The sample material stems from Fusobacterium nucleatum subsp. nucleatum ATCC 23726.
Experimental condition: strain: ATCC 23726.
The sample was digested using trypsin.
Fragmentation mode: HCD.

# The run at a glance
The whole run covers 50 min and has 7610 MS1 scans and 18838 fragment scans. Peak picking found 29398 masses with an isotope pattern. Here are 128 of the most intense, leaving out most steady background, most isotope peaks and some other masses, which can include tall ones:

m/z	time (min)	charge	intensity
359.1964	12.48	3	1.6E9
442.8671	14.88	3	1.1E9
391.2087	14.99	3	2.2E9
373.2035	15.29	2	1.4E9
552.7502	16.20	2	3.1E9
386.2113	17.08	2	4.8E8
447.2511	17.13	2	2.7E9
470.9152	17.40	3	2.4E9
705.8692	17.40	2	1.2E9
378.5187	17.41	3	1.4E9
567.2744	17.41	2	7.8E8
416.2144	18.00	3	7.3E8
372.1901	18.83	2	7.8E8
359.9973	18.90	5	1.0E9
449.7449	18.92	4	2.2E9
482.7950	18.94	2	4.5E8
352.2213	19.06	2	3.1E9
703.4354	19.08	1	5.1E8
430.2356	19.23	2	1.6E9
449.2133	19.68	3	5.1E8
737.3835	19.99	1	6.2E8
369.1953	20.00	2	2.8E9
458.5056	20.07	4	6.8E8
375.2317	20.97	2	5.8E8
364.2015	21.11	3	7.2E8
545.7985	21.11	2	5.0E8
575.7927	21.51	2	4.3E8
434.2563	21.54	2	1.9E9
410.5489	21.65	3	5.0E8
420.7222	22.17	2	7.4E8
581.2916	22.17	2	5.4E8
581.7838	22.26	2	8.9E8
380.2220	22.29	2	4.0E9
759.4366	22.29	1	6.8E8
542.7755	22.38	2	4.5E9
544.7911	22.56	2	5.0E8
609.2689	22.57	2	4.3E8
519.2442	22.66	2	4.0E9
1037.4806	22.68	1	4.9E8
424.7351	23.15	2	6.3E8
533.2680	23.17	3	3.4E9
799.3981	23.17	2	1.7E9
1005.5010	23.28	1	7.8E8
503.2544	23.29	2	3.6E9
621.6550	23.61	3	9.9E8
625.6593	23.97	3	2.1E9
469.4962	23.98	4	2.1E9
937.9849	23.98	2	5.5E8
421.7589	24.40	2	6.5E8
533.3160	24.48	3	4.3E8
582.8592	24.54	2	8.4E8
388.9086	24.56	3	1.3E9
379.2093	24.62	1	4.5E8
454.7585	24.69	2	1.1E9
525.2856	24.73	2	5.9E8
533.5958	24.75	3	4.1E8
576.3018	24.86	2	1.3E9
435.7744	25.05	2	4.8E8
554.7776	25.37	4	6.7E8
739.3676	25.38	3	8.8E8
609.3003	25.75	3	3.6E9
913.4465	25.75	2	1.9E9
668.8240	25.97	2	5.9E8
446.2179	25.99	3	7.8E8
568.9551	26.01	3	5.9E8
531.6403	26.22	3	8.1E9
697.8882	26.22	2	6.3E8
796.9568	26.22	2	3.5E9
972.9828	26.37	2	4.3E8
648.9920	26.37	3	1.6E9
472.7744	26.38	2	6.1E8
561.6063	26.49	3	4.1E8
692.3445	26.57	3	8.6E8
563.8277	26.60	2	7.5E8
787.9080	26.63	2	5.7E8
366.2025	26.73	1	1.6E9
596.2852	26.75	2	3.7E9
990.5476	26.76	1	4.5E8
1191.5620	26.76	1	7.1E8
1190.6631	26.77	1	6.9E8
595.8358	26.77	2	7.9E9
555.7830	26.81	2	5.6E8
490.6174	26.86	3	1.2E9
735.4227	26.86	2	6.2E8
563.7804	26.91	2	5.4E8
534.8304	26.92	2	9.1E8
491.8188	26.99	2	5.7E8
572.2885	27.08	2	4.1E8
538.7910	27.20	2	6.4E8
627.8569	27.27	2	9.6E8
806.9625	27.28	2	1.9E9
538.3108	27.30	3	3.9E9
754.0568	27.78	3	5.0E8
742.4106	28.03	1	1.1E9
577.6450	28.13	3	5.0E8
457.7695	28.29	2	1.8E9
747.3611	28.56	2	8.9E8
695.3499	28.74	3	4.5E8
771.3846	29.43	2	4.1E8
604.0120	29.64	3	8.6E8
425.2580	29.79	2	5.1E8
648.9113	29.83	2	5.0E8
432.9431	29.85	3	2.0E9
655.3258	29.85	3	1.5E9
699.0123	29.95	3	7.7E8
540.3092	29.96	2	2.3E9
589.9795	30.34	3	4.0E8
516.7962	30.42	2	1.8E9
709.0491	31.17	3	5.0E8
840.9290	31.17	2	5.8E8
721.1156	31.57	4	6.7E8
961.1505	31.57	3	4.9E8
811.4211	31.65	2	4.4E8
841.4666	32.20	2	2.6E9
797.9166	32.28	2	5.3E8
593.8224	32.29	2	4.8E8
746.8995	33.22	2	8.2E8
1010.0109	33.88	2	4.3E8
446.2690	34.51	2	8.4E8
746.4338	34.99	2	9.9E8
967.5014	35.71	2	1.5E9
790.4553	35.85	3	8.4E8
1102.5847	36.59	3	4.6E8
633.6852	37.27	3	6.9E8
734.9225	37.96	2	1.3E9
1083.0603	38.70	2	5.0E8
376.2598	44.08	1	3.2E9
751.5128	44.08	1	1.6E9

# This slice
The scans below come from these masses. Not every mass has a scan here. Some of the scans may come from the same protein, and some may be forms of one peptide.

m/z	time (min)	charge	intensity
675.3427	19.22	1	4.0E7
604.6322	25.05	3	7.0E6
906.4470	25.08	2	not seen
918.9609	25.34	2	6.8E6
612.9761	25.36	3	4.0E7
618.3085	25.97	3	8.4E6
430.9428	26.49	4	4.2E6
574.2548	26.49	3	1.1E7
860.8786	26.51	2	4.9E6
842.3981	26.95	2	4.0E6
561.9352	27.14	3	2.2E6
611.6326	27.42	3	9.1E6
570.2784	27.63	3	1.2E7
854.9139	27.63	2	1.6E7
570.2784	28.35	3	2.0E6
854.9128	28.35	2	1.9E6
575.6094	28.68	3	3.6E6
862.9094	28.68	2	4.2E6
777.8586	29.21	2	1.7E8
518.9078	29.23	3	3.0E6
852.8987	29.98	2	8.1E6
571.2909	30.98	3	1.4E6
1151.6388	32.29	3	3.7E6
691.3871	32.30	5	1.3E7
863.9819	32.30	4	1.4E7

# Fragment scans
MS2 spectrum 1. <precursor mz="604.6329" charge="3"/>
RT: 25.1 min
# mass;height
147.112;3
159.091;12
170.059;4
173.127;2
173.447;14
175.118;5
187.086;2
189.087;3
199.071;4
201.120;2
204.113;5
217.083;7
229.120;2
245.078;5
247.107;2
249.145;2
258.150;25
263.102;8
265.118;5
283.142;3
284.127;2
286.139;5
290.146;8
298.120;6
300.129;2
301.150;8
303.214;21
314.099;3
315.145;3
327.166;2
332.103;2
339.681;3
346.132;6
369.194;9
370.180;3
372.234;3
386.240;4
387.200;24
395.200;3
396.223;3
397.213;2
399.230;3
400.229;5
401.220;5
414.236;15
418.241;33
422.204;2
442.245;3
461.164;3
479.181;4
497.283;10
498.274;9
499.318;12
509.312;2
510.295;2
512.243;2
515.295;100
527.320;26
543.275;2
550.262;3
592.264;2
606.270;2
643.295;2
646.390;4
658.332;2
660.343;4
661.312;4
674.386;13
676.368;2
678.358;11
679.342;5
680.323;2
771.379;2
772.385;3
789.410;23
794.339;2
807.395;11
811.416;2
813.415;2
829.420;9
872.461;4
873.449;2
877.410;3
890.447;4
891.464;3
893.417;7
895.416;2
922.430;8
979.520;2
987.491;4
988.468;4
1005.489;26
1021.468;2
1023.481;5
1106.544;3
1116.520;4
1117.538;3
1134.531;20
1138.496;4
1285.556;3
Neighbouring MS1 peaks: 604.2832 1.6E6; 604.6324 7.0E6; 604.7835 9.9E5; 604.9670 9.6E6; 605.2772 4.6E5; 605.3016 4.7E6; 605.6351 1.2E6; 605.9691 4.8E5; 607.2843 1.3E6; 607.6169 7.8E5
Likeliest peptide: KGDIIFDTDEYPN[+0.9840]RK
Assignment confidence: low
Alternatives: KGDIIFDTDEYPNR[+0.9840]K, low
Peak annotations for the leading candidate: y1 (147.112), internal DT-28 (189.087), internal DT-18 (199.071), internal DT (217.083), internal DI (229.120), internal DE (245.078), y4^2 (258.150), internal FD (263.102), b3-18 (283.142), b3-17 (284.127), internal GDI (286.139), b3 (301.150), y2 (303.214), y5^2 (339.681), a4 (386.240), y6-18^2 (395.200), b4-18 (396.223), b4-17 (397.213), y3-18 (400.229), y3-17 (401.220), b4 (414.236), y3 (418.241), internal FDTD (479.181), y4-18 (497.283), y4-17 (498.274), b5-18 (509.312), b5-17 (510.295), y8^2 (512.243), y4 (515.295), b5 (527.320), y10^2 (643.295), a6 (646.390), b6 (674.386), y5 (678.358), b7-17 (772.385), b7 (789.410), y6 (807.395), b8-18 (872.461), b8-17 (873.449), b8 (890.447), y7 (922.430), b9-18 (987.491), b9-17 (988.468), b9 (1005.489), y8 (1023.481), a10 (1106.544), b10-18 (1116.520), b10 (1134.531), y9 (1138.496), y10 (1285.556)

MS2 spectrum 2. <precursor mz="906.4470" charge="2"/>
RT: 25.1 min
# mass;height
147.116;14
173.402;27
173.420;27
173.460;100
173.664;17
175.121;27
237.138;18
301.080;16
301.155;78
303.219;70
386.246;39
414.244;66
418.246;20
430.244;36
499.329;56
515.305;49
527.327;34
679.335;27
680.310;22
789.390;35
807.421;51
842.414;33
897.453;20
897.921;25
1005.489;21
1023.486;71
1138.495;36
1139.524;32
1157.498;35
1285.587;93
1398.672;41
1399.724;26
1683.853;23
Likeliest peptide: KGDIIFDTDEYPN[+0.9840]RK
Assignment confidence: high
Peak annotations: y1 (147.116), b3 (301.155), y2 (303.219), a4 (386.246), b4 (414.244), y3 (418.246), a5 (499.329), y4 (515.305), b5 (527.327), y6-18 (789.390), y14^2 (842.414), prec-18^2 (897.453), y8 (1023.486), y10 (1285.587), y11 (1398.672)

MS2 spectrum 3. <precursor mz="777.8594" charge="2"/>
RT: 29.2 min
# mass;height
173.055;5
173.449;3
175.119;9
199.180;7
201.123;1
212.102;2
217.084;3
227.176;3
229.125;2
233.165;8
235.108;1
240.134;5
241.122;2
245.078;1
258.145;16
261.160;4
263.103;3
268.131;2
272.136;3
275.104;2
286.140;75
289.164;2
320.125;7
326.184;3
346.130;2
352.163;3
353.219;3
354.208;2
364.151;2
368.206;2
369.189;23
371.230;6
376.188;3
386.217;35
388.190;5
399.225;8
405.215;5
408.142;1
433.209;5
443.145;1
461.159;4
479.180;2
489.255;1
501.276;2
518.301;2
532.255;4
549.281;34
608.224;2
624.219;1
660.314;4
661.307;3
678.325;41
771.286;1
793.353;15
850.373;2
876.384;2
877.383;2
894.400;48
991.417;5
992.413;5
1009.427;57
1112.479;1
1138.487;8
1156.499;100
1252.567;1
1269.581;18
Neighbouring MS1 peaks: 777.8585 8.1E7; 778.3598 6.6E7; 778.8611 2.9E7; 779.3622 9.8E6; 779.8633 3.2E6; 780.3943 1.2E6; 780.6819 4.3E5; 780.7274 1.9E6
Likeliest peptide: GDIIFDTDEYPNR
Assignment confidence: high
Peak annotations: b2 (173.055), y1 (175.119), internal II-28 (199.180), internal PN (212.102), internal DT (217.084), internal II (227.176), internal IF-28 (233.165), internal FD-28 (235.108), internal DE (245.078), a3 (258.145), internal IF (261.160), internal FD (263.103), b3-18 (268.131), y2-17 (272.136), b3 (286.140), y2 (289.164), internal FDT (364.151), y3-18 (368.206), y3-17 (369.189), a4 (371.230), internal IFD (376.188), y3 (386.217), b4 (399.225), internal DEY (408.142), internal FDTD (479.180), y4-17 (532.255), y4 (549.281), y5-18 (660.314), y5 (678.325), y6 (793.353), y7-18 (876.384), y7-18 M+1 (877.383), y7 (894.400), y8-18 (991.417), y8-18 M+1 (992.413), y8 (1009.427), y9-18 (1138.487), y9 (1156.499), y10-17 (1252.567), y10 (1269.581)

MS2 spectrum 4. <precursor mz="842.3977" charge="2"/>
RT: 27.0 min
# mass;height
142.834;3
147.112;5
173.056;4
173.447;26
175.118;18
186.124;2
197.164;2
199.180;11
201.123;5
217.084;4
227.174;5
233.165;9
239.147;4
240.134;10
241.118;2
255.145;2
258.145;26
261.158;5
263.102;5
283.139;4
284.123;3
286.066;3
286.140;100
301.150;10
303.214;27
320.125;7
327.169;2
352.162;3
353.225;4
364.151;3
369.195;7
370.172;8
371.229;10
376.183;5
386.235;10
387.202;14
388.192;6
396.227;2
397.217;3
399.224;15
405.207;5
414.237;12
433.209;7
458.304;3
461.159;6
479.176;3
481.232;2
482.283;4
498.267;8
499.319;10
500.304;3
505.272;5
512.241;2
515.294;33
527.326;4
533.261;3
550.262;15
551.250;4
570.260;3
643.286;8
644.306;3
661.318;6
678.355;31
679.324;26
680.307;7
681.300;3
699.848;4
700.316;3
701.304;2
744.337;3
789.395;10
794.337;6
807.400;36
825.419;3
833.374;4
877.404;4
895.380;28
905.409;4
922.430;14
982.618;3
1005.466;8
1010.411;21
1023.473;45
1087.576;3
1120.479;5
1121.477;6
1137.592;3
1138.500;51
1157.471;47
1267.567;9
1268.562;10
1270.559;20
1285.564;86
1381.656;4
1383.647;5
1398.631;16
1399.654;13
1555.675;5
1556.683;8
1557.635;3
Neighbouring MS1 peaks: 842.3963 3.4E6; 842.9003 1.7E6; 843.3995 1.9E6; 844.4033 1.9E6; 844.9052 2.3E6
Against scan 2, this peptide measures about 128.10 Da lighter. Recurring here: that scan's y1, y2, y4, y8 and y10. Shifted by that mass: that scan's b3 to 173.056 (b2 here), b4 to 286.140 (b3 here), b5 to 399.224 (b4 here).
Likeliest peptide: GDIIFDTDEYPN[+0.9840]RK
Assignment confidence: high
Peak annotations: y1 (147.112), b2 (173.056), internal II-28 (199.180), internal DT (217.084), internal II (227.174), internal IF-28 (233.165), a3 (258.145), internal IF (261.158), internal FD (263.102), b3 (286.140), y2 (303.214), internal FDT (364.151), a4 (371.229), b4 (399.224), internal FDTD (479.176), y4-17 (498.267), y8^2 (512.241), y4 (515.294), y10^2 (643.286), b6 (661.318), y5 (678.355), y6-18 (789.395), y6 (807.400), b8 (877.404), y7-17 (905.409), y7 (922.430), y8-18 (1005.466), y8 (1023.473), y9-18 (1120.479), y9-17 (1121.477), y9 (1138.500), y10-18 (1267.567), y10-18 M+1 (1268.562), y10 (1285.564)

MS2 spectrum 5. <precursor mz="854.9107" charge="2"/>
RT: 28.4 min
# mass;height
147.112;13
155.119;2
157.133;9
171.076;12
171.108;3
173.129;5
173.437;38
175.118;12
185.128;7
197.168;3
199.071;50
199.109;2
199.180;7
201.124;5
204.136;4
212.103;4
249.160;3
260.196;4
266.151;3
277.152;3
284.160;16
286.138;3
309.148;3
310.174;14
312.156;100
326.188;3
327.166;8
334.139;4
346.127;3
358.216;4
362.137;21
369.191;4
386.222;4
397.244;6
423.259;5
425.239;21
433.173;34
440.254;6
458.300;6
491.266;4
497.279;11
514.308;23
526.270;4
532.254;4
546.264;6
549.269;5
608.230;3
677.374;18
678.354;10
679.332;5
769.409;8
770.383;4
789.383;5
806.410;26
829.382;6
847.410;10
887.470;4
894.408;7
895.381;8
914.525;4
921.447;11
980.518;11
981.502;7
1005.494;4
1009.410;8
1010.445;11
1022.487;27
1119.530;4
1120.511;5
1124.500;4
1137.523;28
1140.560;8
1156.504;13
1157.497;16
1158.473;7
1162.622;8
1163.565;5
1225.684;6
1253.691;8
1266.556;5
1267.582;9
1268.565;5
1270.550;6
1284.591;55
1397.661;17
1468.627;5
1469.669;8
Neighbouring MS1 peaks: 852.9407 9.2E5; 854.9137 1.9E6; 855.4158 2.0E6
Likeliest peptide: [+26.0157]-GDIIFDTDEYPNRK
Assignment confidence: fairly high
Peak annotations: y1 (147.112), a2 (171.076), b2 (199.071), internal PN (212.103), a3 (284.160), b3 (312.156), a4 (397.244), b4 (425.239), y4-17 (497.279), y4 (514.308), y5 (677.374), b7-18 (770.383), y6-17 (789.383), y6 (806.410), y7 (921.447), y8 (1022.487), y9 (1137.523), y10-18 (1266.556), y10 (1284.591), y11 (1397.661)

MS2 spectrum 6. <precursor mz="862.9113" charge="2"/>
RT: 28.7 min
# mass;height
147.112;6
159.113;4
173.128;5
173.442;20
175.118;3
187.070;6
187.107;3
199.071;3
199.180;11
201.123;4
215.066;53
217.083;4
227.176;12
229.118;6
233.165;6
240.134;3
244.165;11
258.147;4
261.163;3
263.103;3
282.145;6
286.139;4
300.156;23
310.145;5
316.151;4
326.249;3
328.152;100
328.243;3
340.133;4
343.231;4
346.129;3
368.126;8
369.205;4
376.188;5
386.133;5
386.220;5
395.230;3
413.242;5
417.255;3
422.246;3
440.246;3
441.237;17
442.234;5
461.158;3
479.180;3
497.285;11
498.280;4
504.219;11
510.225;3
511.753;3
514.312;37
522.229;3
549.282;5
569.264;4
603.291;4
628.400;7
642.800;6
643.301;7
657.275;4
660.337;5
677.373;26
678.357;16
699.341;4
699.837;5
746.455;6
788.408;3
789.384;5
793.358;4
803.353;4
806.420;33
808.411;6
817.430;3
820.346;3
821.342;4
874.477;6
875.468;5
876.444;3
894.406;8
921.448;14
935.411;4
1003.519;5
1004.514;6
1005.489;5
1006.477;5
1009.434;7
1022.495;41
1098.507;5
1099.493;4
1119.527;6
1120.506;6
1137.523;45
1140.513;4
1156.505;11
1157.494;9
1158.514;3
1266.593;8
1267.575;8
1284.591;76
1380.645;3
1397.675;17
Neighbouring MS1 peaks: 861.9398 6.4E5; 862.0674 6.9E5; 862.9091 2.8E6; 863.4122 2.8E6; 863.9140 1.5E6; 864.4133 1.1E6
Compared with scan 5, this peptide measures about 16.00 Da heavier. Shared peaks include scan 5's y4, y5, y6, y7, y8, y9, y10 and y11. Moved by the same mass: scan 5's b2 to 215.066, b3 to 328.152, b4 to 441.237.
Likeliest peptide: [+42.0106]-GDIIFDTDEYPNRK
Assignment confidence: fairly high
Peak annotations: y1 (147.112), a2 (187.070), internal DT-18 (199.071), internal II-28 (199.180), internal DI-28 (201.123), b2 (215.066), internal DT (217.083), internal II (227.176), internal DI (229.118), internal IF-28 (233.165), internal IF (261.163), internal FD (263.103), a3 (300.156), b3 (328.152), internal IFD (376.188), a4 (413.242), y3 (417.255), b4 (441.237), internal FDTD (479.180), y4-17 (497.285), y8^2 (511.753), y4 (514.312), y9^2 (569.264), y10^2 (642.800), y10^2 M+1 (643.301), y5 (677.373), y11^2 (699.341), y11^2 M+1 (699.837), y6-18 (788.408), y6 (806.420), y7 (921.448), y8 (1022.495), y9 (1137.523), y10-17 (1267.575), y10 (1284.591), y11-17 (1380.645), y11 (1397.675)

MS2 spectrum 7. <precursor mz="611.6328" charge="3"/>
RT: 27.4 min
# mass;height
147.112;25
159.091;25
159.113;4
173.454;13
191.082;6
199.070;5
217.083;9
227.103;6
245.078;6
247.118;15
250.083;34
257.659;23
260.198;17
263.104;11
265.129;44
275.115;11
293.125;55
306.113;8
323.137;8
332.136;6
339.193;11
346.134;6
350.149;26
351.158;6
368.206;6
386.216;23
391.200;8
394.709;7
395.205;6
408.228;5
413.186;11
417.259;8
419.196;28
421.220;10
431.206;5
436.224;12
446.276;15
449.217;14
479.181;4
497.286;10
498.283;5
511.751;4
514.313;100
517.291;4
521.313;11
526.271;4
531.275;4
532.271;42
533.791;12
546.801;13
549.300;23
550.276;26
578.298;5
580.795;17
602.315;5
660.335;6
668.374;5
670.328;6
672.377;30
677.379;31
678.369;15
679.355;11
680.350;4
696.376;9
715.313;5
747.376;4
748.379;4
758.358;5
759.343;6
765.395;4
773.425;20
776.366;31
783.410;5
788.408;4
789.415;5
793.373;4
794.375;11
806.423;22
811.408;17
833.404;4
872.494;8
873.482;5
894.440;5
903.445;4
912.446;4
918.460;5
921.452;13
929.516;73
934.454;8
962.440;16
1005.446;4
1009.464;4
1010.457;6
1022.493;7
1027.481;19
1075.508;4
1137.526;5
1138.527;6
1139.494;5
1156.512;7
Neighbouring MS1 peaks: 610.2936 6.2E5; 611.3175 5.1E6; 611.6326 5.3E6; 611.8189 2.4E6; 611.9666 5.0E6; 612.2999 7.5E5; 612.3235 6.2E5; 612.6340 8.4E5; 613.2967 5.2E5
Against scan 6, this peptide measures about 108.07 Da heavier. Shared peaks include scan 6's y3, y4, y5, y6, y7, y8, y8^2 and y9. Moved by the same mass: scan 6's b2 to 323.137 (b3 here), b3 to 436.224 (b4 here), b4 to 549.300 (b5 here).
Likeliest peptide: KGDIIFDTDEYPNRK + a sodium ion in place of a proton (+21.982 Da) (site open)
Assignment confidence: fairly high
Peak annotations: y1 (147.112), internal DT (217.083), internal DE (245.078), y4^2 (257.659), internal FD (263.104), b3-17 (306.113), b3 (323.137), y5^2 (339.193), internal PNR (368.206), y6-18^2 (394.709), y6-17^2 (395.205), a4 (408.228), y3 (417.259), b4-17 (419.196), b4 (436.224), internal FDTD (479.181), y4-17 (497.286), y8^2 (511.751), y4 (514.313), a5 (521.313), internal YPNR (531.275), b5-17 (532.271), b5 (549.300), y5 (677.379), b6-18 (678.369), b6-17 (679.355), b6 (696.376), y12-17^2 (747.376), a7 (783.410), y6-18 (788.408), b7-17 (794.375), y6 (806.423), b7 (811.408), b8-18 (894.440), y7-18 (903.445), b8 (912.446), y7 (921.452), b9-18 (1009.464), b9-17 (1010.457), y8 (1022.493), b9 (1027.481), y9 (1137.526), b10-18 (1138.527), b10-17 (1139.494), b10 (1156.512)

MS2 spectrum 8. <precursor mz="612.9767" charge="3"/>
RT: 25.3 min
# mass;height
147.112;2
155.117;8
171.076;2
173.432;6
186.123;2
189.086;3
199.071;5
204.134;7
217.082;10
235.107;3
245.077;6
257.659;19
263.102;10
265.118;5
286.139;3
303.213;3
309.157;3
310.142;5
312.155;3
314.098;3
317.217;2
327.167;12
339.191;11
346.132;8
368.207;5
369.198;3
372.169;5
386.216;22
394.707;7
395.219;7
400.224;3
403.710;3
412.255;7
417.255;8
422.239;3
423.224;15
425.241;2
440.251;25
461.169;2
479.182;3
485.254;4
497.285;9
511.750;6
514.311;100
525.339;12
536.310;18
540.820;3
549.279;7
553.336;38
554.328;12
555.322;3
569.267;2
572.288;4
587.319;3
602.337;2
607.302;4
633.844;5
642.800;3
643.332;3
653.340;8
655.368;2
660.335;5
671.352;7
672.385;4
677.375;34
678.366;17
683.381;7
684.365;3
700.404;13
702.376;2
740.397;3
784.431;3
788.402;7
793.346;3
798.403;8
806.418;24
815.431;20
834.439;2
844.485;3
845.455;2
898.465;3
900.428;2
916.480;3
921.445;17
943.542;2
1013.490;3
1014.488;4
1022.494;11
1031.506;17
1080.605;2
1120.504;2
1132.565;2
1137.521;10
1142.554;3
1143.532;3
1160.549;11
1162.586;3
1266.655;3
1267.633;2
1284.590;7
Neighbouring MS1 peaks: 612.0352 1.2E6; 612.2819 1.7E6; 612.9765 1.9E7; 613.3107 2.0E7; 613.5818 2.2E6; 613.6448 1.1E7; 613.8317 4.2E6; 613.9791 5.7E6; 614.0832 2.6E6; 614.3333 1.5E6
Against scan 5, the neutral mass is about 128.10 Da heavier. Recurring here: that scan's y1, y4, y5, y6, y7, y8, y9 and y10. Shifted by that mass: that scan's b2 to 327.167 (b3 here), b3 to 440.251 (b4 here), b4 to 553.336 (b5 here).
Likeliest peptide: [+26.0157]-KGDIIFDTDEYPNRK
Assignment confidence: fairly high
Peak annotations: y1 (147.112), b1 (155.117), internal DT-28 (189.086), internal DT-18 (199.071), internal DT (217.082), internal FD-28 (235.107), internal DE (245.077), y4^2 (257.659), internal FD (263.102), internal GDI (286.139), y2 (303.213), b3-18 (309.157), b3-17 (310.142), b3 (327.167), y5^2 (339.191), internal PNR (368.207), y6-18^2 (394.707), y6^2 (403.710), a4 (412.255), y3 (417.255), b4-18 (422.239), b4-17 (423.224), b4 (440.251), internal FDTD (479.182), y4-17 (497.285), y8^2 (511.750), y4 (514.311), a5 (525.339), b5-17 (536.310), b5 (553.336), y9^2 (569.267), prec-17^3 (607.302), y10^2 (642.800), y5 (677.375), b6-17 (683.381), b6 (700.404), y6-18 (788.402), b7-17 (798.403), y6 (806.418), b7 (815.431), b8-18 (898.465), b8 (916.480), y7 (921.445), b9-18 (1013.490), b9-17 (1014.488), y8 (1022.494), b9 (1031.506), y9 (1137.521), b10-17 (1143.532), b10 (1160.549), y10 (1284.590)

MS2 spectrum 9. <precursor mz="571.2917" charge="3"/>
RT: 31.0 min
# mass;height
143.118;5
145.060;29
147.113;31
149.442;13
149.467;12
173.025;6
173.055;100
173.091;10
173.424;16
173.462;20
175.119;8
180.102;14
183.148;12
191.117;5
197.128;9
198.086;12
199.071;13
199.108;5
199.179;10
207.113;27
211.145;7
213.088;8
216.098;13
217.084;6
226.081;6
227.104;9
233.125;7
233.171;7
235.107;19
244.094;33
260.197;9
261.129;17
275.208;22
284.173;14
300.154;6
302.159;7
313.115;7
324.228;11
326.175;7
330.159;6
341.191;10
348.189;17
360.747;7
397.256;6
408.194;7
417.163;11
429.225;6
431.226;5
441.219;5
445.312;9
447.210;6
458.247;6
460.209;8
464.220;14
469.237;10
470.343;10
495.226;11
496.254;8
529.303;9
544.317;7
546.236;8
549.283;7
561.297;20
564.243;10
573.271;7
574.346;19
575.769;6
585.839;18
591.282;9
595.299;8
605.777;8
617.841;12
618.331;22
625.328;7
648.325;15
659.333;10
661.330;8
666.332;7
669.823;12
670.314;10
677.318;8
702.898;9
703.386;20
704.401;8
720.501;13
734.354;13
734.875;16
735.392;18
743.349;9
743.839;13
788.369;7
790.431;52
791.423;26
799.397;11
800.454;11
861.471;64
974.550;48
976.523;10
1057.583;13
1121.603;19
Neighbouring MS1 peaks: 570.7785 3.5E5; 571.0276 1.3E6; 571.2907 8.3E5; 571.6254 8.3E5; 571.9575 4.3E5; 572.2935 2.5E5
Likeliest peptide: DGASFLM[+15.9949]LASEEAVKK
Assignment confidence: high
Peak annotations: a2 (145.060), y1 (147.113), b2 (173.055), a3 (216.098), b3-18 (226.081), b3 (244.094), y2 (275.208), internal EAV (300.154), b4-18 (313.115), internal FLM[+15.9949] (408.194), internal ASEE (417.163), y4 (445.312), internal SFLM[+15.9949] (495.226), y10^2 (561.297), b6-18 (573.271), y5 (574.346), y11-64^2 (585.839), b6 (591.282), y11^2 (617.841), y6 (703.386), y13^2 (734.875), y7 (790.431), y8 (861.471), y9 (974.550), y10-64 (1057.583), y10 (1121.603)

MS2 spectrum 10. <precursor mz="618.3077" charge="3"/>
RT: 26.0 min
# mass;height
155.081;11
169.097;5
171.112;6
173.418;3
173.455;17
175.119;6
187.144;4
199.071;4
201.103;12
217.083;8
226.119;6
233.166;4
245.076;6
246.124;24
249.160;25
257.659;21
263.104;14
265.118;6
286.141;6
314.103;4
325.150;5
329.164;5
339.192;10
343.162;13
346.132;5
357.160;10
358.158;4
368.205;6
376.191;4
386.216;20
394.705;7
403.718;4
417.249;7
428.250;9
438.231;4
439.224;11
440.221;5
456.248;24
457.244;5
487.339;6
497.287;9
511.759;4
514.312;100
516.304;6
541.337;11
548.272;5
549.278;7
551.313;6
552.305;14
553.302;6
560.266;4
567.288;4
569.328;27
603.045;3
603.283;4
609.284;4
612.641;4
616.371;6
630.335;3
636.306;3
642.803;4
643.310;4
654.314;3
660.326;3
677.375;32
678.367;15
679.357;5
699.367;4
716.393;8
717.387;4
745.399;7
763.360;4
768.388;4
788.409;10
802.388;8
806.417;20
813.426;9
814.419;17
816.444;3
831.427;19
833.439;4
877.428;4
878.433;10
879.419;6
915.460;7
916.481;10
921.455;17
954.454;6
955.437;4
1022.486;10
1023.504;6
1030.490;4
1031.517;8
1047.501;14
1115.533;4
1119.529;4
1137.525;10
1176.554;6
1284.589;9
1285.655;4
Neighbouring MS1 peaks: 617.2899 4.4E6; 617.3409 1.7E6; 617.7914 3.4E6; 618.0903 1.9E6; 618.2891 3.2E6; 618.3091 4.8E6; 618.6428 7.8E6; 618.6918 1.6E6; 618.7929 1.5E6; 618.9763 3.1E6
Relative to scan 6, the neutral mass is about 128.09 Da heavier. The peaks in common include that scan's y4, y5, y6, y7, y8, y9, y10 and y10^2. Moved by the same mass: that scan's b2 to 343.162 (b3 here), b3 to 456.248 (b4 here), b4 to 569.328 (b5 here).
Likeliest peptide: [+42.0106]-KGDIIFDTDEYPNRK
Assignment confidence: fairly high
Peak annotations: b1 (171.112), internal DT-18 (199.071), internal DT (217.083), internal DE (245.076), y4^2 (257.659), internal FD (263.104), internal GDI (286.141), b3-18 (325.150), y5^2 (339.192), b3 (343.162), internal PNR (368.205), y6-18^2 (394.705), y6^2 (403.718), y3 (417.249), a4 (428.250), b4-18 (438.231), b4-17 (439.224), b4 (456.248), y4-17 (497.287), y4 (514.312), a5 (541.337), b5-18 (551.313), b5-17 (552.305), y9-18^2 (560.266), b5 (569.328), prec-17^3 (612.641), y10^2 (642.803), y10^2 M+1 (643.310), y5 (677.375), b6-17 (699.367), b6 (716.393), y6-18 (788.409), y6 (806.417), b7-18 (813.426), b7 (831.427), b8-17 (915.460), y7 (921.455), y8 (1022.486), b9-17 (1030.490), b9 (1047.501), y9 (1137.525), b10 (1176.554), y10 (1284.589)

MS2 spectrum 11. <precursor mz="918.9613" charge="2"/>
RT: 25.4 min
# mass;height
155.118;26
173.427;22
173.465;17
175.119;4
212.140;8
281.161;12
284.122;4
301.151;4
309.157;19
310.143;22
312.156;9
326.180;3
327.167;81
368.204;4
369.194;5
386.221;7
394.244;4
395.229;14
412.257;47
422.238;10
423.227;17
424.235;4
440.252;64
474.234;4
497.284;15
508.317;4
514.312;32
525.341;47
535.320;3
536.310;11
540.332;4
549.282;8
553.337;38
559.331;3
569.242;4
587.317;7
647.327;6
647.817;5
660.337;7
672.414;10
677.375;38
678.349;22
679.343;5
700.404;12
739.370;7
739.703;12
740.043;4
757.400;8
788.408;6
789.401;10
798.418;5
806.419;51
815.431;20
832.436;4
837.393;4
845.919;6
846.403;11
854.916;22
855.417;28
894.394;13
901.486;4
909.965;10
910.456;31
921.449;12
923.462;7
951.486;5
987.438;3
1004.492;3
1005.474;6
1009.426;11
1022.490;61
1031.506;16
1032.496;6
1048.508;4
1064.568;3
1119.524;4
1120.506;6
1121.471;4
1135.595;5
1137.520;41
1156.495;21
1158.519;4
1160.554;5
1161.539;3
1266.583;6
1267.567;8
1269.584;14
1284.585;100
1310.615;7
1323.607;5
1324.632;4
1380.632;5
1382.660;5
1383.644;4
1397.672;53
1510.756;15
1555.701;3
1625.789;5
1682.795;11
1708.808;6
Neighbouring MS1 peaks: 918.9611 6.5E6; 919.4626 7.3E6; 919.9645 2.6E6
The same neutral mass as scan 8, in a different charge state and at about the same time. The peaks in common include that scan's b10, y4, y5, y6, y7, y8, y9 and y10.
Likeliest peptide: [+26.0157]-KGDIIFDTDEYPNRK
Assignment confidence: fairly high
Peak annotations: b1 (155.118), b2 (212.140), b3-18 (309.157), b3-17 (310.143), b3 (327.167), internal PNR (368.204), a4 (412.257), b4-18 (422.238), b4-17 (423.227), b4 (440.252), y4-17 (497.284), y4 (514.312), a5 (525.341), b5-18 (535.320), b5-17 (536.310), b5 (553.337), a6 (672.414), y5 (677.375), b6 (700.404), y6-18 (788.408), y6 (806.419), b7 (815.431), b14-17^2 (837.393), b14^2 (845.919), prec-18^2 (909.965), prec-17^2 (910.456), y7 (921.449), y8-18 (1004.492), y8-17 (1005.474), y8 (1022.490), b9 (1031.506), y9 (1137.520), b10 (1160.554), y10-18 (1266.583), y10-17 (1267.567), y10 (1284.585), b11 (1323.607), y11-17 (1380.632), y11 (1397.672), y12 (1510.756), y13 (1625.789), y14 (1682.795)

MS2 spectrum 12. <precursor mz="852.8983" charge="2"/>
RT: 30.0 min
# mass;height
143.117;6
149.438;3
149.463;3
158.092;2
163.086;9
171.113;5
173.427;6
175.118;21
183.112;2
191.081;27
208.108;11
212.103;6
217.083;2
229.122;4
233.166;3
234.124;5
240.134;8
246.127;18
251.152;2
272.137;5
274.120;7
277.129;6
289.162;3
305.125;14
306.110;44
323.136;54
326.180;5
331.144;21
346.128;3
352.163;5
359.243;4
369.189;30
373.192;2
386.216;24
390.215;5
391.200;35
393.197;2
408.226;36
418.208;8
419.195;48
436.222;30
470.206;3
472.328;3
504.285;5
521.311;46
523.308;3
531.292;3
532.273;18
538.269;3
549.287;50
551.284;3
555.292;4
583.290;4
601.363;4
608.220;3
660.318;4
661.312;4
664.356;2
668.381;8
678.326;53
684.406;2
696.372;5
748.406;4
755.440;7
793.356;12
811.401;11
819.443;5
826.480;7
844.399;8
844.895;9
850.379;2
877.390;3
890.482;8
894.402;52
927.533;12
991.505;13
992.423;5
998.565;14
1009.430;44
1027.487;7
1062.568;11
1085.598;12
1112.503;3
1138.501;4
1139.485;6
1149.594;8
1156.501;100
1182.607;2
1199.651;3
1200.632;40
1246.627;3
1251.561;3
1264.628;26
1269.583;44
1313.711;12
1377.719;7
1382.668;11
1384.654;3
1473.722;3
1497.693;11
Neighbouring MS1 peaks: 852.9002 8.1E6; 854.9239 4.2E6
Likeliest peptide: no reliable match

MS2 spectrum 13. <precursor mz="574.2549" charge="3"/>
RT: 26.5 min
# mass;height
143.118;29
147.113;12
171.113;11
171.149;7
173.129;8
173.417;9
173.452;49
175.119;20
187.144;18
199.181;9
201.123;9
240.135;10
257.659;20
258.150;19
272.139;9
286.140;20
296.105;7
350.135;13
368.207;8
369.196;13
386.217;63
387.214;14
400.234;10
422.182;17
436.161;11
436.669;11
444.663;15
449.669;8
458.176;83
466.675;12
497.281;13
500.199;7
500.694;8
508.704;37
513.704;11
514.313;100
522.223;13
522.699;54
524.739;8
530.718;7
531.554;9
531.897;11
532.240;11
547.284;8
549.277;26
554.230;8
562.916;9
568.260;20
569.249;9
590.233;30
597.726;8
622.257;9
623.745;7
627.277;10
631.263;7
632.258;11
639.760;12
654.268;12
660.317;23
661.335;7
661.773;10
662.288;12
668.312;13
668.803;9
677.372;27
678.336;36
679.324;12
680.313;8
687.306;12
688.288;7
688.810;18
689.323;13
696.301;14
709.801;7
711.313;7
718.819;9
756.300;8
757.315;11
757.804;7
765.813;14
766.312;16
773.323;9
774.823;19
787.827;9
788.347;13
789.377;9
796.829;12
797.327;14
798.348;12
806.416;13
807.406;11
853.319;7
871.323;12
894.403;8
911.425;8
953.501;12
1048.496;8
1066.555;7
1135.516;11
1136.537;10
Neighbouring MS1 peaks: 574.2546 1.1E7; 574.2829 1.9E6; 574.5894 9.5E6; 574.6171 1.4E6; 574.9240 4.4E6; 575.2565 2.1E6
Against scan 6, this peptide measures about 4.07 Da lighter. Shared peaks include that scan's y1, y4, y5 and y6.
Likeliest peptide: GDIIFDTDEYPNRK with a calcium ion in place of two protons (+37.947 Da) (unlocalised)
Assignment confidence: fairly high
Peak annotations: y1 (147.113), y4^2 (257.659), b3 (286.140), y3-17 (400.234), y4-17 (497.281), y4 (514.313), y8^2 (530.718), y10^2 (661.773), y5 (677.372), y11-17^2 (709.801), b13^2 (787.827), y6 (806.416)

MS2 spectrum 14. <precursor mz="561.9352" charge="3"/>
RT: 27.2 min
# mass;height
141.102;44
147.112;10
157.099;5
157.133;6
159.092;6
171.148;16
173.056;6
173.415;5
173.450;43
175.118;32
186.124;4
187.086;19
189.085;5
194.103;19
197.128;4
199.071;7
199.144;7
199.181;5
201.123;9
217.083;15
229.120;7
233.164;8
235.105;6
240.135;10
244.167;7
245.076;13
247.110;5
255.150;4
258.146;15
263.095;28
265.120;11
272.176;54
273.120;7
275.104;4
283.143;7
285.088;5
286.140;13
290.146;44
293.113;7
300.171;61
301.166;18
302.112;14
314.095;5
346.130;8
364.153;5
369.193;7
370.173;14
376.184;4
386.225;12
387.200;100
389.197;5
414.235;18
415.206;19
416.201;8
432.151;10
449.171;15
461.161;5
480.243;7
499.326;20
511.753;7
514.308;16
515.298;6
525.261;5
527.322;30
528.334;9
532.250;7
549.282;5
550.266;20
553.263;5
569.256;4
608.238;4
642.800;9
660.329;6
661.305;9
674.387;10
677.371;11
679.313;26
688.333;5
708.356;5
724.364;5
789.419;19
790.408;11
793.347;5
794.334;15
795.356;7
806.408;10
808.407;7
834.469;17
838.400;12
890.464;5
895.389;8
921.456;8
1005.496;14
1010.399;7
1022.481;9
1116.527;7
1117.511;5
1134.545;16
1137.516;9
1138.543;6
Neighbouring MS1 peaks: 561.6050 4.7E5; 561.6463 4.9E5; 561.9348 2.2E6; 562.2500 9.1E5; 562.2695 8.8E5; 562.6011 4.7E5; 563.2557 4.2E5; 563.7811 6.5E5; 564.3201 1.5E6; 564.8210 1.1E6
Against scan 2, this peptide measures about 128.10 Da lighter. Shared peaks include scan 2's b4 and b5. Moved by the same mass: scan 2's y2 to 175.118 (y1 here), y3 to 290.146 (y2 here), y4 to 387.200 (y3 here), y8 to 895.389 (y7 here).
Likeliest peptide: KGDIIFDTDEYPN[+0.9840]R
Assignment confidence: high
Peak annotations: y1 (175.118), b2 (186.124), y3^2 (194.103), y2-17 (273.120), b3-18 (283.143), internal GDI (286.140), y2 (290.146), internal FDT (364.153), y3-17 (370.173), y3 (387.200), b4 (414.235), a5 (499.326), b5 (527.322), y4-18 (532.250), y4 (550.266), y5-18 (661.305), b6 (674.387), y5 (679.313), b7 (789.419), y6 (794.334), b8 (890.464), y7 (895.389), b9 (1005.496), y8 (1010.399), b10-18 (1116.527), b10-17 (1117.511), b10 (1134.545)

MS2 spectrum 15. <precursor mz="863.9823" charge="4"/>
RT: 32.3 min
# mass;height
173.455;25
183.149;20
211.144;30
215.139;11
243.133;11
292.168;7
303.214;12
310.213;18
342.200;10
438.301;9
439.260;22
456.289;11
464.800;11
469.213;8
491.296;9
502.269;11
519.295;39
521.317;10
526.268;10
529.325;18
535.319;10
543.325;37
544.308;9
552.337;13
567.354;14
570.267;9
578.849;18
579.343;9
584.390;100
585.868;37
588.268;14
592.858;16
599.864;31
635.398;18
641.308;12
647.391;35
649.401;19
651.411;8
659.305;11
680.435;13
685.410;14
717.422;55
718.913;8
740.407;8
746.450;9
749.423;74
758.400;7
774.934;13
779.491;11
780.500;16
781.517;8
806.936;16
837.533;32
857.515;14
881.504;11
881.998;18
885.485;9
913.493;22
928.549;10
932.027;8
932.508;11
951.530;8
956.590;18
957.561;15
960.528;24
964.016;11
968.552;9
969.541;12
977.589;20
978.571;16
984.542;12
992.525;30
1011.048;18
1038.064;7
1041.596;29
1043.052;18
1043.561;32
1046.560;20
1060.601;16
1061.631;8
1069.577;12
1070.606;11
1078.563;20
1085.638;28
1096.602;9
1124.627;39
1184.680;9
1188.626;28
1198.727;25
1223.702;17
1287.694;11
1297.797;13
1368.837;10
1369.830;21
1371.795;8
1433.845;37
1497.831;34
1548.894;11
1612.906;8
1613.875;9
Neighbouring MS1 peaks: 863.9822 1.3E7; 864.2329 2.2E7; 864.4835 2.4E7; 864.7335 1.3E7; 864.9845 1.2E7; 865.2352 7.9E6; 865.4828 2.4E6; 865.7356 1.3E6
Likeliest peptide: KYNLKPLVEIVATGTGGVDPLVM[+15.9949]GM[+15.9949]GPVPAIRK
Assignment confidence: high
Peak annotations: internal PL-28 (183.149), internal PL (211.144), internal EI-28 (215.139), internal EI (243.133), b2 (292.168), y2 (303.214), internal PLV (310.213), internal PLVE (439.260), b4-17 (502.269), b4 (519.295), b9^2 (543.325), y5 (584.390), b10^2 (599.864), b5 (647.391), b11^2 (649.401), internal PLVEIV (651.411), y14-64^2 (717.422), y14^2 (749.423), y15-64^2 (774.934), y15^2 (806.936), y8 (837.533), y18^2 (913.493), b8 (956.590), y20-64^2 (960.528), y19^2 (964.016), b19-18^2 (969.541), y10-64 (977.589), y20^2 (992.525), y21-64^2 (1011.048), y10 (1041.596), y21^2 (1043.052), y21^2 M+1 (1043.561), y22-18^2 (1069.577), y22^2 (1078.563), b9 (1085.638), b22-17^2 (1124.627), y11 (1188.626), b10 (1198.727), y12-64 (1223.702), y12 (1287.694), b11 (1297.797), b12 (1368.837), y14-64 (1433.845), y14 (1497.831)

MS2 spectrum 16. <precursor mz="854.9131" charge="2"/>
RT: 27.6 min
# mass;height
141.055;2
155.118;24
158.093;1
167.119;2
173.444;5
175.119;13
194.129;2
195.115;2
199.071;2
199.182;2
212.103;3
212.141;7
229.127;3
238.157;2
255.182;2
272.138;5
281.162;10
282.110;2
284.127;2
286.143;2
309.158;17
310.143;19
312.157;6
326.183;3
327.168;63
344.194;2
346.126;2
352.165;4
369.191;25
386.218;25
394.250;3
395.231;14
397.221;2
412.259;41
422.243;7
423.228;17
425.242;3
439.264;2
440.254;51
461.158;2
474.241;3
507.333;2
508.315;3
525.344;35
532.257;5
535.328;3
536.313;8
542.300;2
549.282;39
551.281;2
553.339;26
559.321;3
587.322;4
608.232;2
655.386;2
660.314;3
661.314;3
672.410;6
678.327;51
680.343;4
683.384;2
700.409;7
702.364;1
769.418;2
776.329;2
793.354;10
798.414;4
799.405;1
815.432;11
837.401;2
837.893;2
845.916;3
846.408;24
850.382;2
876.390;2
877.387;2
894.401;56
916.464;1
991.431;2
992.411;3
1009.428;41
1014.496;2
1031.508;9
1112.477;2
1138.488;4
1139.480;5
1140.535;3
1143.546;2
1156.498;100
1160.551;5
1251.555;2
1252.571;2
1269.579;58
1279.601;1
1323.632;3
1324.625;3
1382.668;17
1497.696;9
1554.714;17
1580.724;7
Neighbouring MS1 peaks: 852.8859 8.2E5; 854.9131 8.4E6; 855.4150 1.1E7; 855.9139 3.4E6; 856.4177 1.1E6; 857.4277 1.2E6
Compared with scan 11, this peptide measures about 128.10 Da lighter. Shared peaks include that scan's b3, b4, b5, b6, b7, b9, b10 and b11. Moved by the same mass: scan 11's y4 to 386.218 (y3 here), y5 to 549.282 (y4 here), y6 to 678.327 (y5 here), y7 to 793.354 (y6 here), y8 to 894.401 (y7 here).
Likeliest peptide: [+26.0157]-KGDIIFDTDEYPNR
Assignment confidence: fairly high
Peak annotations: b1 (155.118), y1-17 (158.093), y1 (175.119), b2-18 (194.129), b2-17 (195.115), internal PN (212.103), b2 (212.141), y2-17 (272.138), internal GDI (286.143), b3-18 (309.158), b3-17 (310.143), b3 (327.168), internal TDE (346.126), y3-17 (369.191), y3 (386.218), a4 (412.259), b4-18 (422.243), b4-17 (423.228), b4 (440.254), a5 (525.344), y4-17 (532.257), b5-18 (535.328), b5-17 (536.313), y4 (549.282), b5 (553.339), y5-18 (660.314), a6 (672.410), y5 (678.327), b6-17 (683.384), b6 (700.409), y6-17 (776.329), y6 (793.354), b7-17 (798.414), b7 (815.432), prec-18^2 (845.916), prec-17^2 (846.408), y7-18 (876.390), y7 (894.401), y8-17 (992.411), y8 (1009.428), b9-17 (1014.496), b9 (1031.508), y9-18 (1138.488), y9-17 (1139.480), y9 (1156.498), b10 (1160.551), y10-17 (1252.571), y10 (1269.579), b11 (1323.632), b11 M+1 (1324.625), y11 (1382.668), y12 (1497.696), y13 (1554.714)

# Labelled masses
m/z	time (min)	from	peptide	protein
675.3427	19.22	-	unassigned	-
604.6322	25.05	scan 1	KGDIIFDTDEYPN[+0.9840]RK (site uncertain)	atoB
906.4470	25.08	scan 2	KGDIIFDTDEYPN[+0.9840]RK	atoB
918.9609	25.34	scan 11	[+26.0157]-KGDIIFDTDEYPNRK	atoB
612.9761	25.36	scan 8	[+26.0157]-KGDIIFDTDEYPNRK	atoB
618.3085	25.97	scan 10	[+42.0106]-KGDIIFDTDEYPNRK	atoB
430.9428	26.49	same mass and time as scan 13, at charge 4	GDIIFDTDEYPNRK with a calcium ion in place of two protons (+37.947 Da); the site is not settled	atoB
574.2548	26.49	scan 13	GDIIFDTDEYPNRK plus a calcium ion in place of two protons (+37.947 Da), site not determined	atoB
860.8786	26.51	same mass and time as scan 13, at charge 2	GDIIFDTDEYPNRK with a calcium ion in place of two protons (+37.947 Da); the site is not settled	atoB
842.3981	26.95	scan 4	GDIIFDTDEYPN[+0.9840]RK	atoB
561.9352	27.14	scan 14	KGDIIFDTDEYPN[+0.9840]R	atoB
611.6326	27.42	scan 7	KGDIIFDTDEYPNRK + a sodium ion in place of a proton (+21.982 Da) (site open)	atoB
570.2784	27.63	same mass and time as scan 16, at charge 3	[+26.0157]-KGDIIFDTDEYPNR	atoB
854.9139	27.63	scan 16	[+26.0157]-KGDIIFDTDEYPNR	atoB
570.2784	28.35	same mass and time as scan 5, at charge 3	[+26.0157]-GDIIFDTDEYPNRK	atoB
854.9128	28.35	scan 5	[+26.0157]-GDIIFDTDEYPNRK	atoB
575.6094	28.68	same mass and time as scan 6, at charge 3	[+42.0106]-GDIIFDTDEYPNRK	atoB
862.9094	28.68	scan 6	[+42.0106]-GDIIFDTDEYPNRK	atoB
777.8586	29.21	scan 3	GDIIFDTDEYPNR	atoB
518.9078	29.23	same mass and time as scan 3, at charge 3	GDIIFDTDEYPNR	atoB
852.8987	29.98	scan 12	unassigned	-
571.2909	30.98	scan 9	DGASFLM[+15.9949]LASEEAVKK	atoB
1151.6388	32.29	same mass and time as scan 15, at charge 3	KYNLKPLVEIVATGTGGVDPLVM[+15.9949]GM[+15.9949]GPVPAIRK	atoB
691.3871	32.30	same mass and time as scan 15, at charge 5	KYNLKPLVEIVATGTGGVDPLVM[+15.9949]GM[+15.9949]GPVPAIRK	atoB
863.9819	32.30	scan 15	KYNLKPLVEIVATGTGGVDPLVM[+15.9949]GM[+15.9949]GPVPAIRK	atoB

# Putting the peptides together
- Scans 1, 2, 3, 4, 5, 6, 7, 8, 9, 10, 11, 13, 14, 15 and 16: 6 peptides of Acetyl-CoA C-acetyltransferase (atoB, D5RE94). These scans cover residues 209-223 and 252-299 of its 402 residues.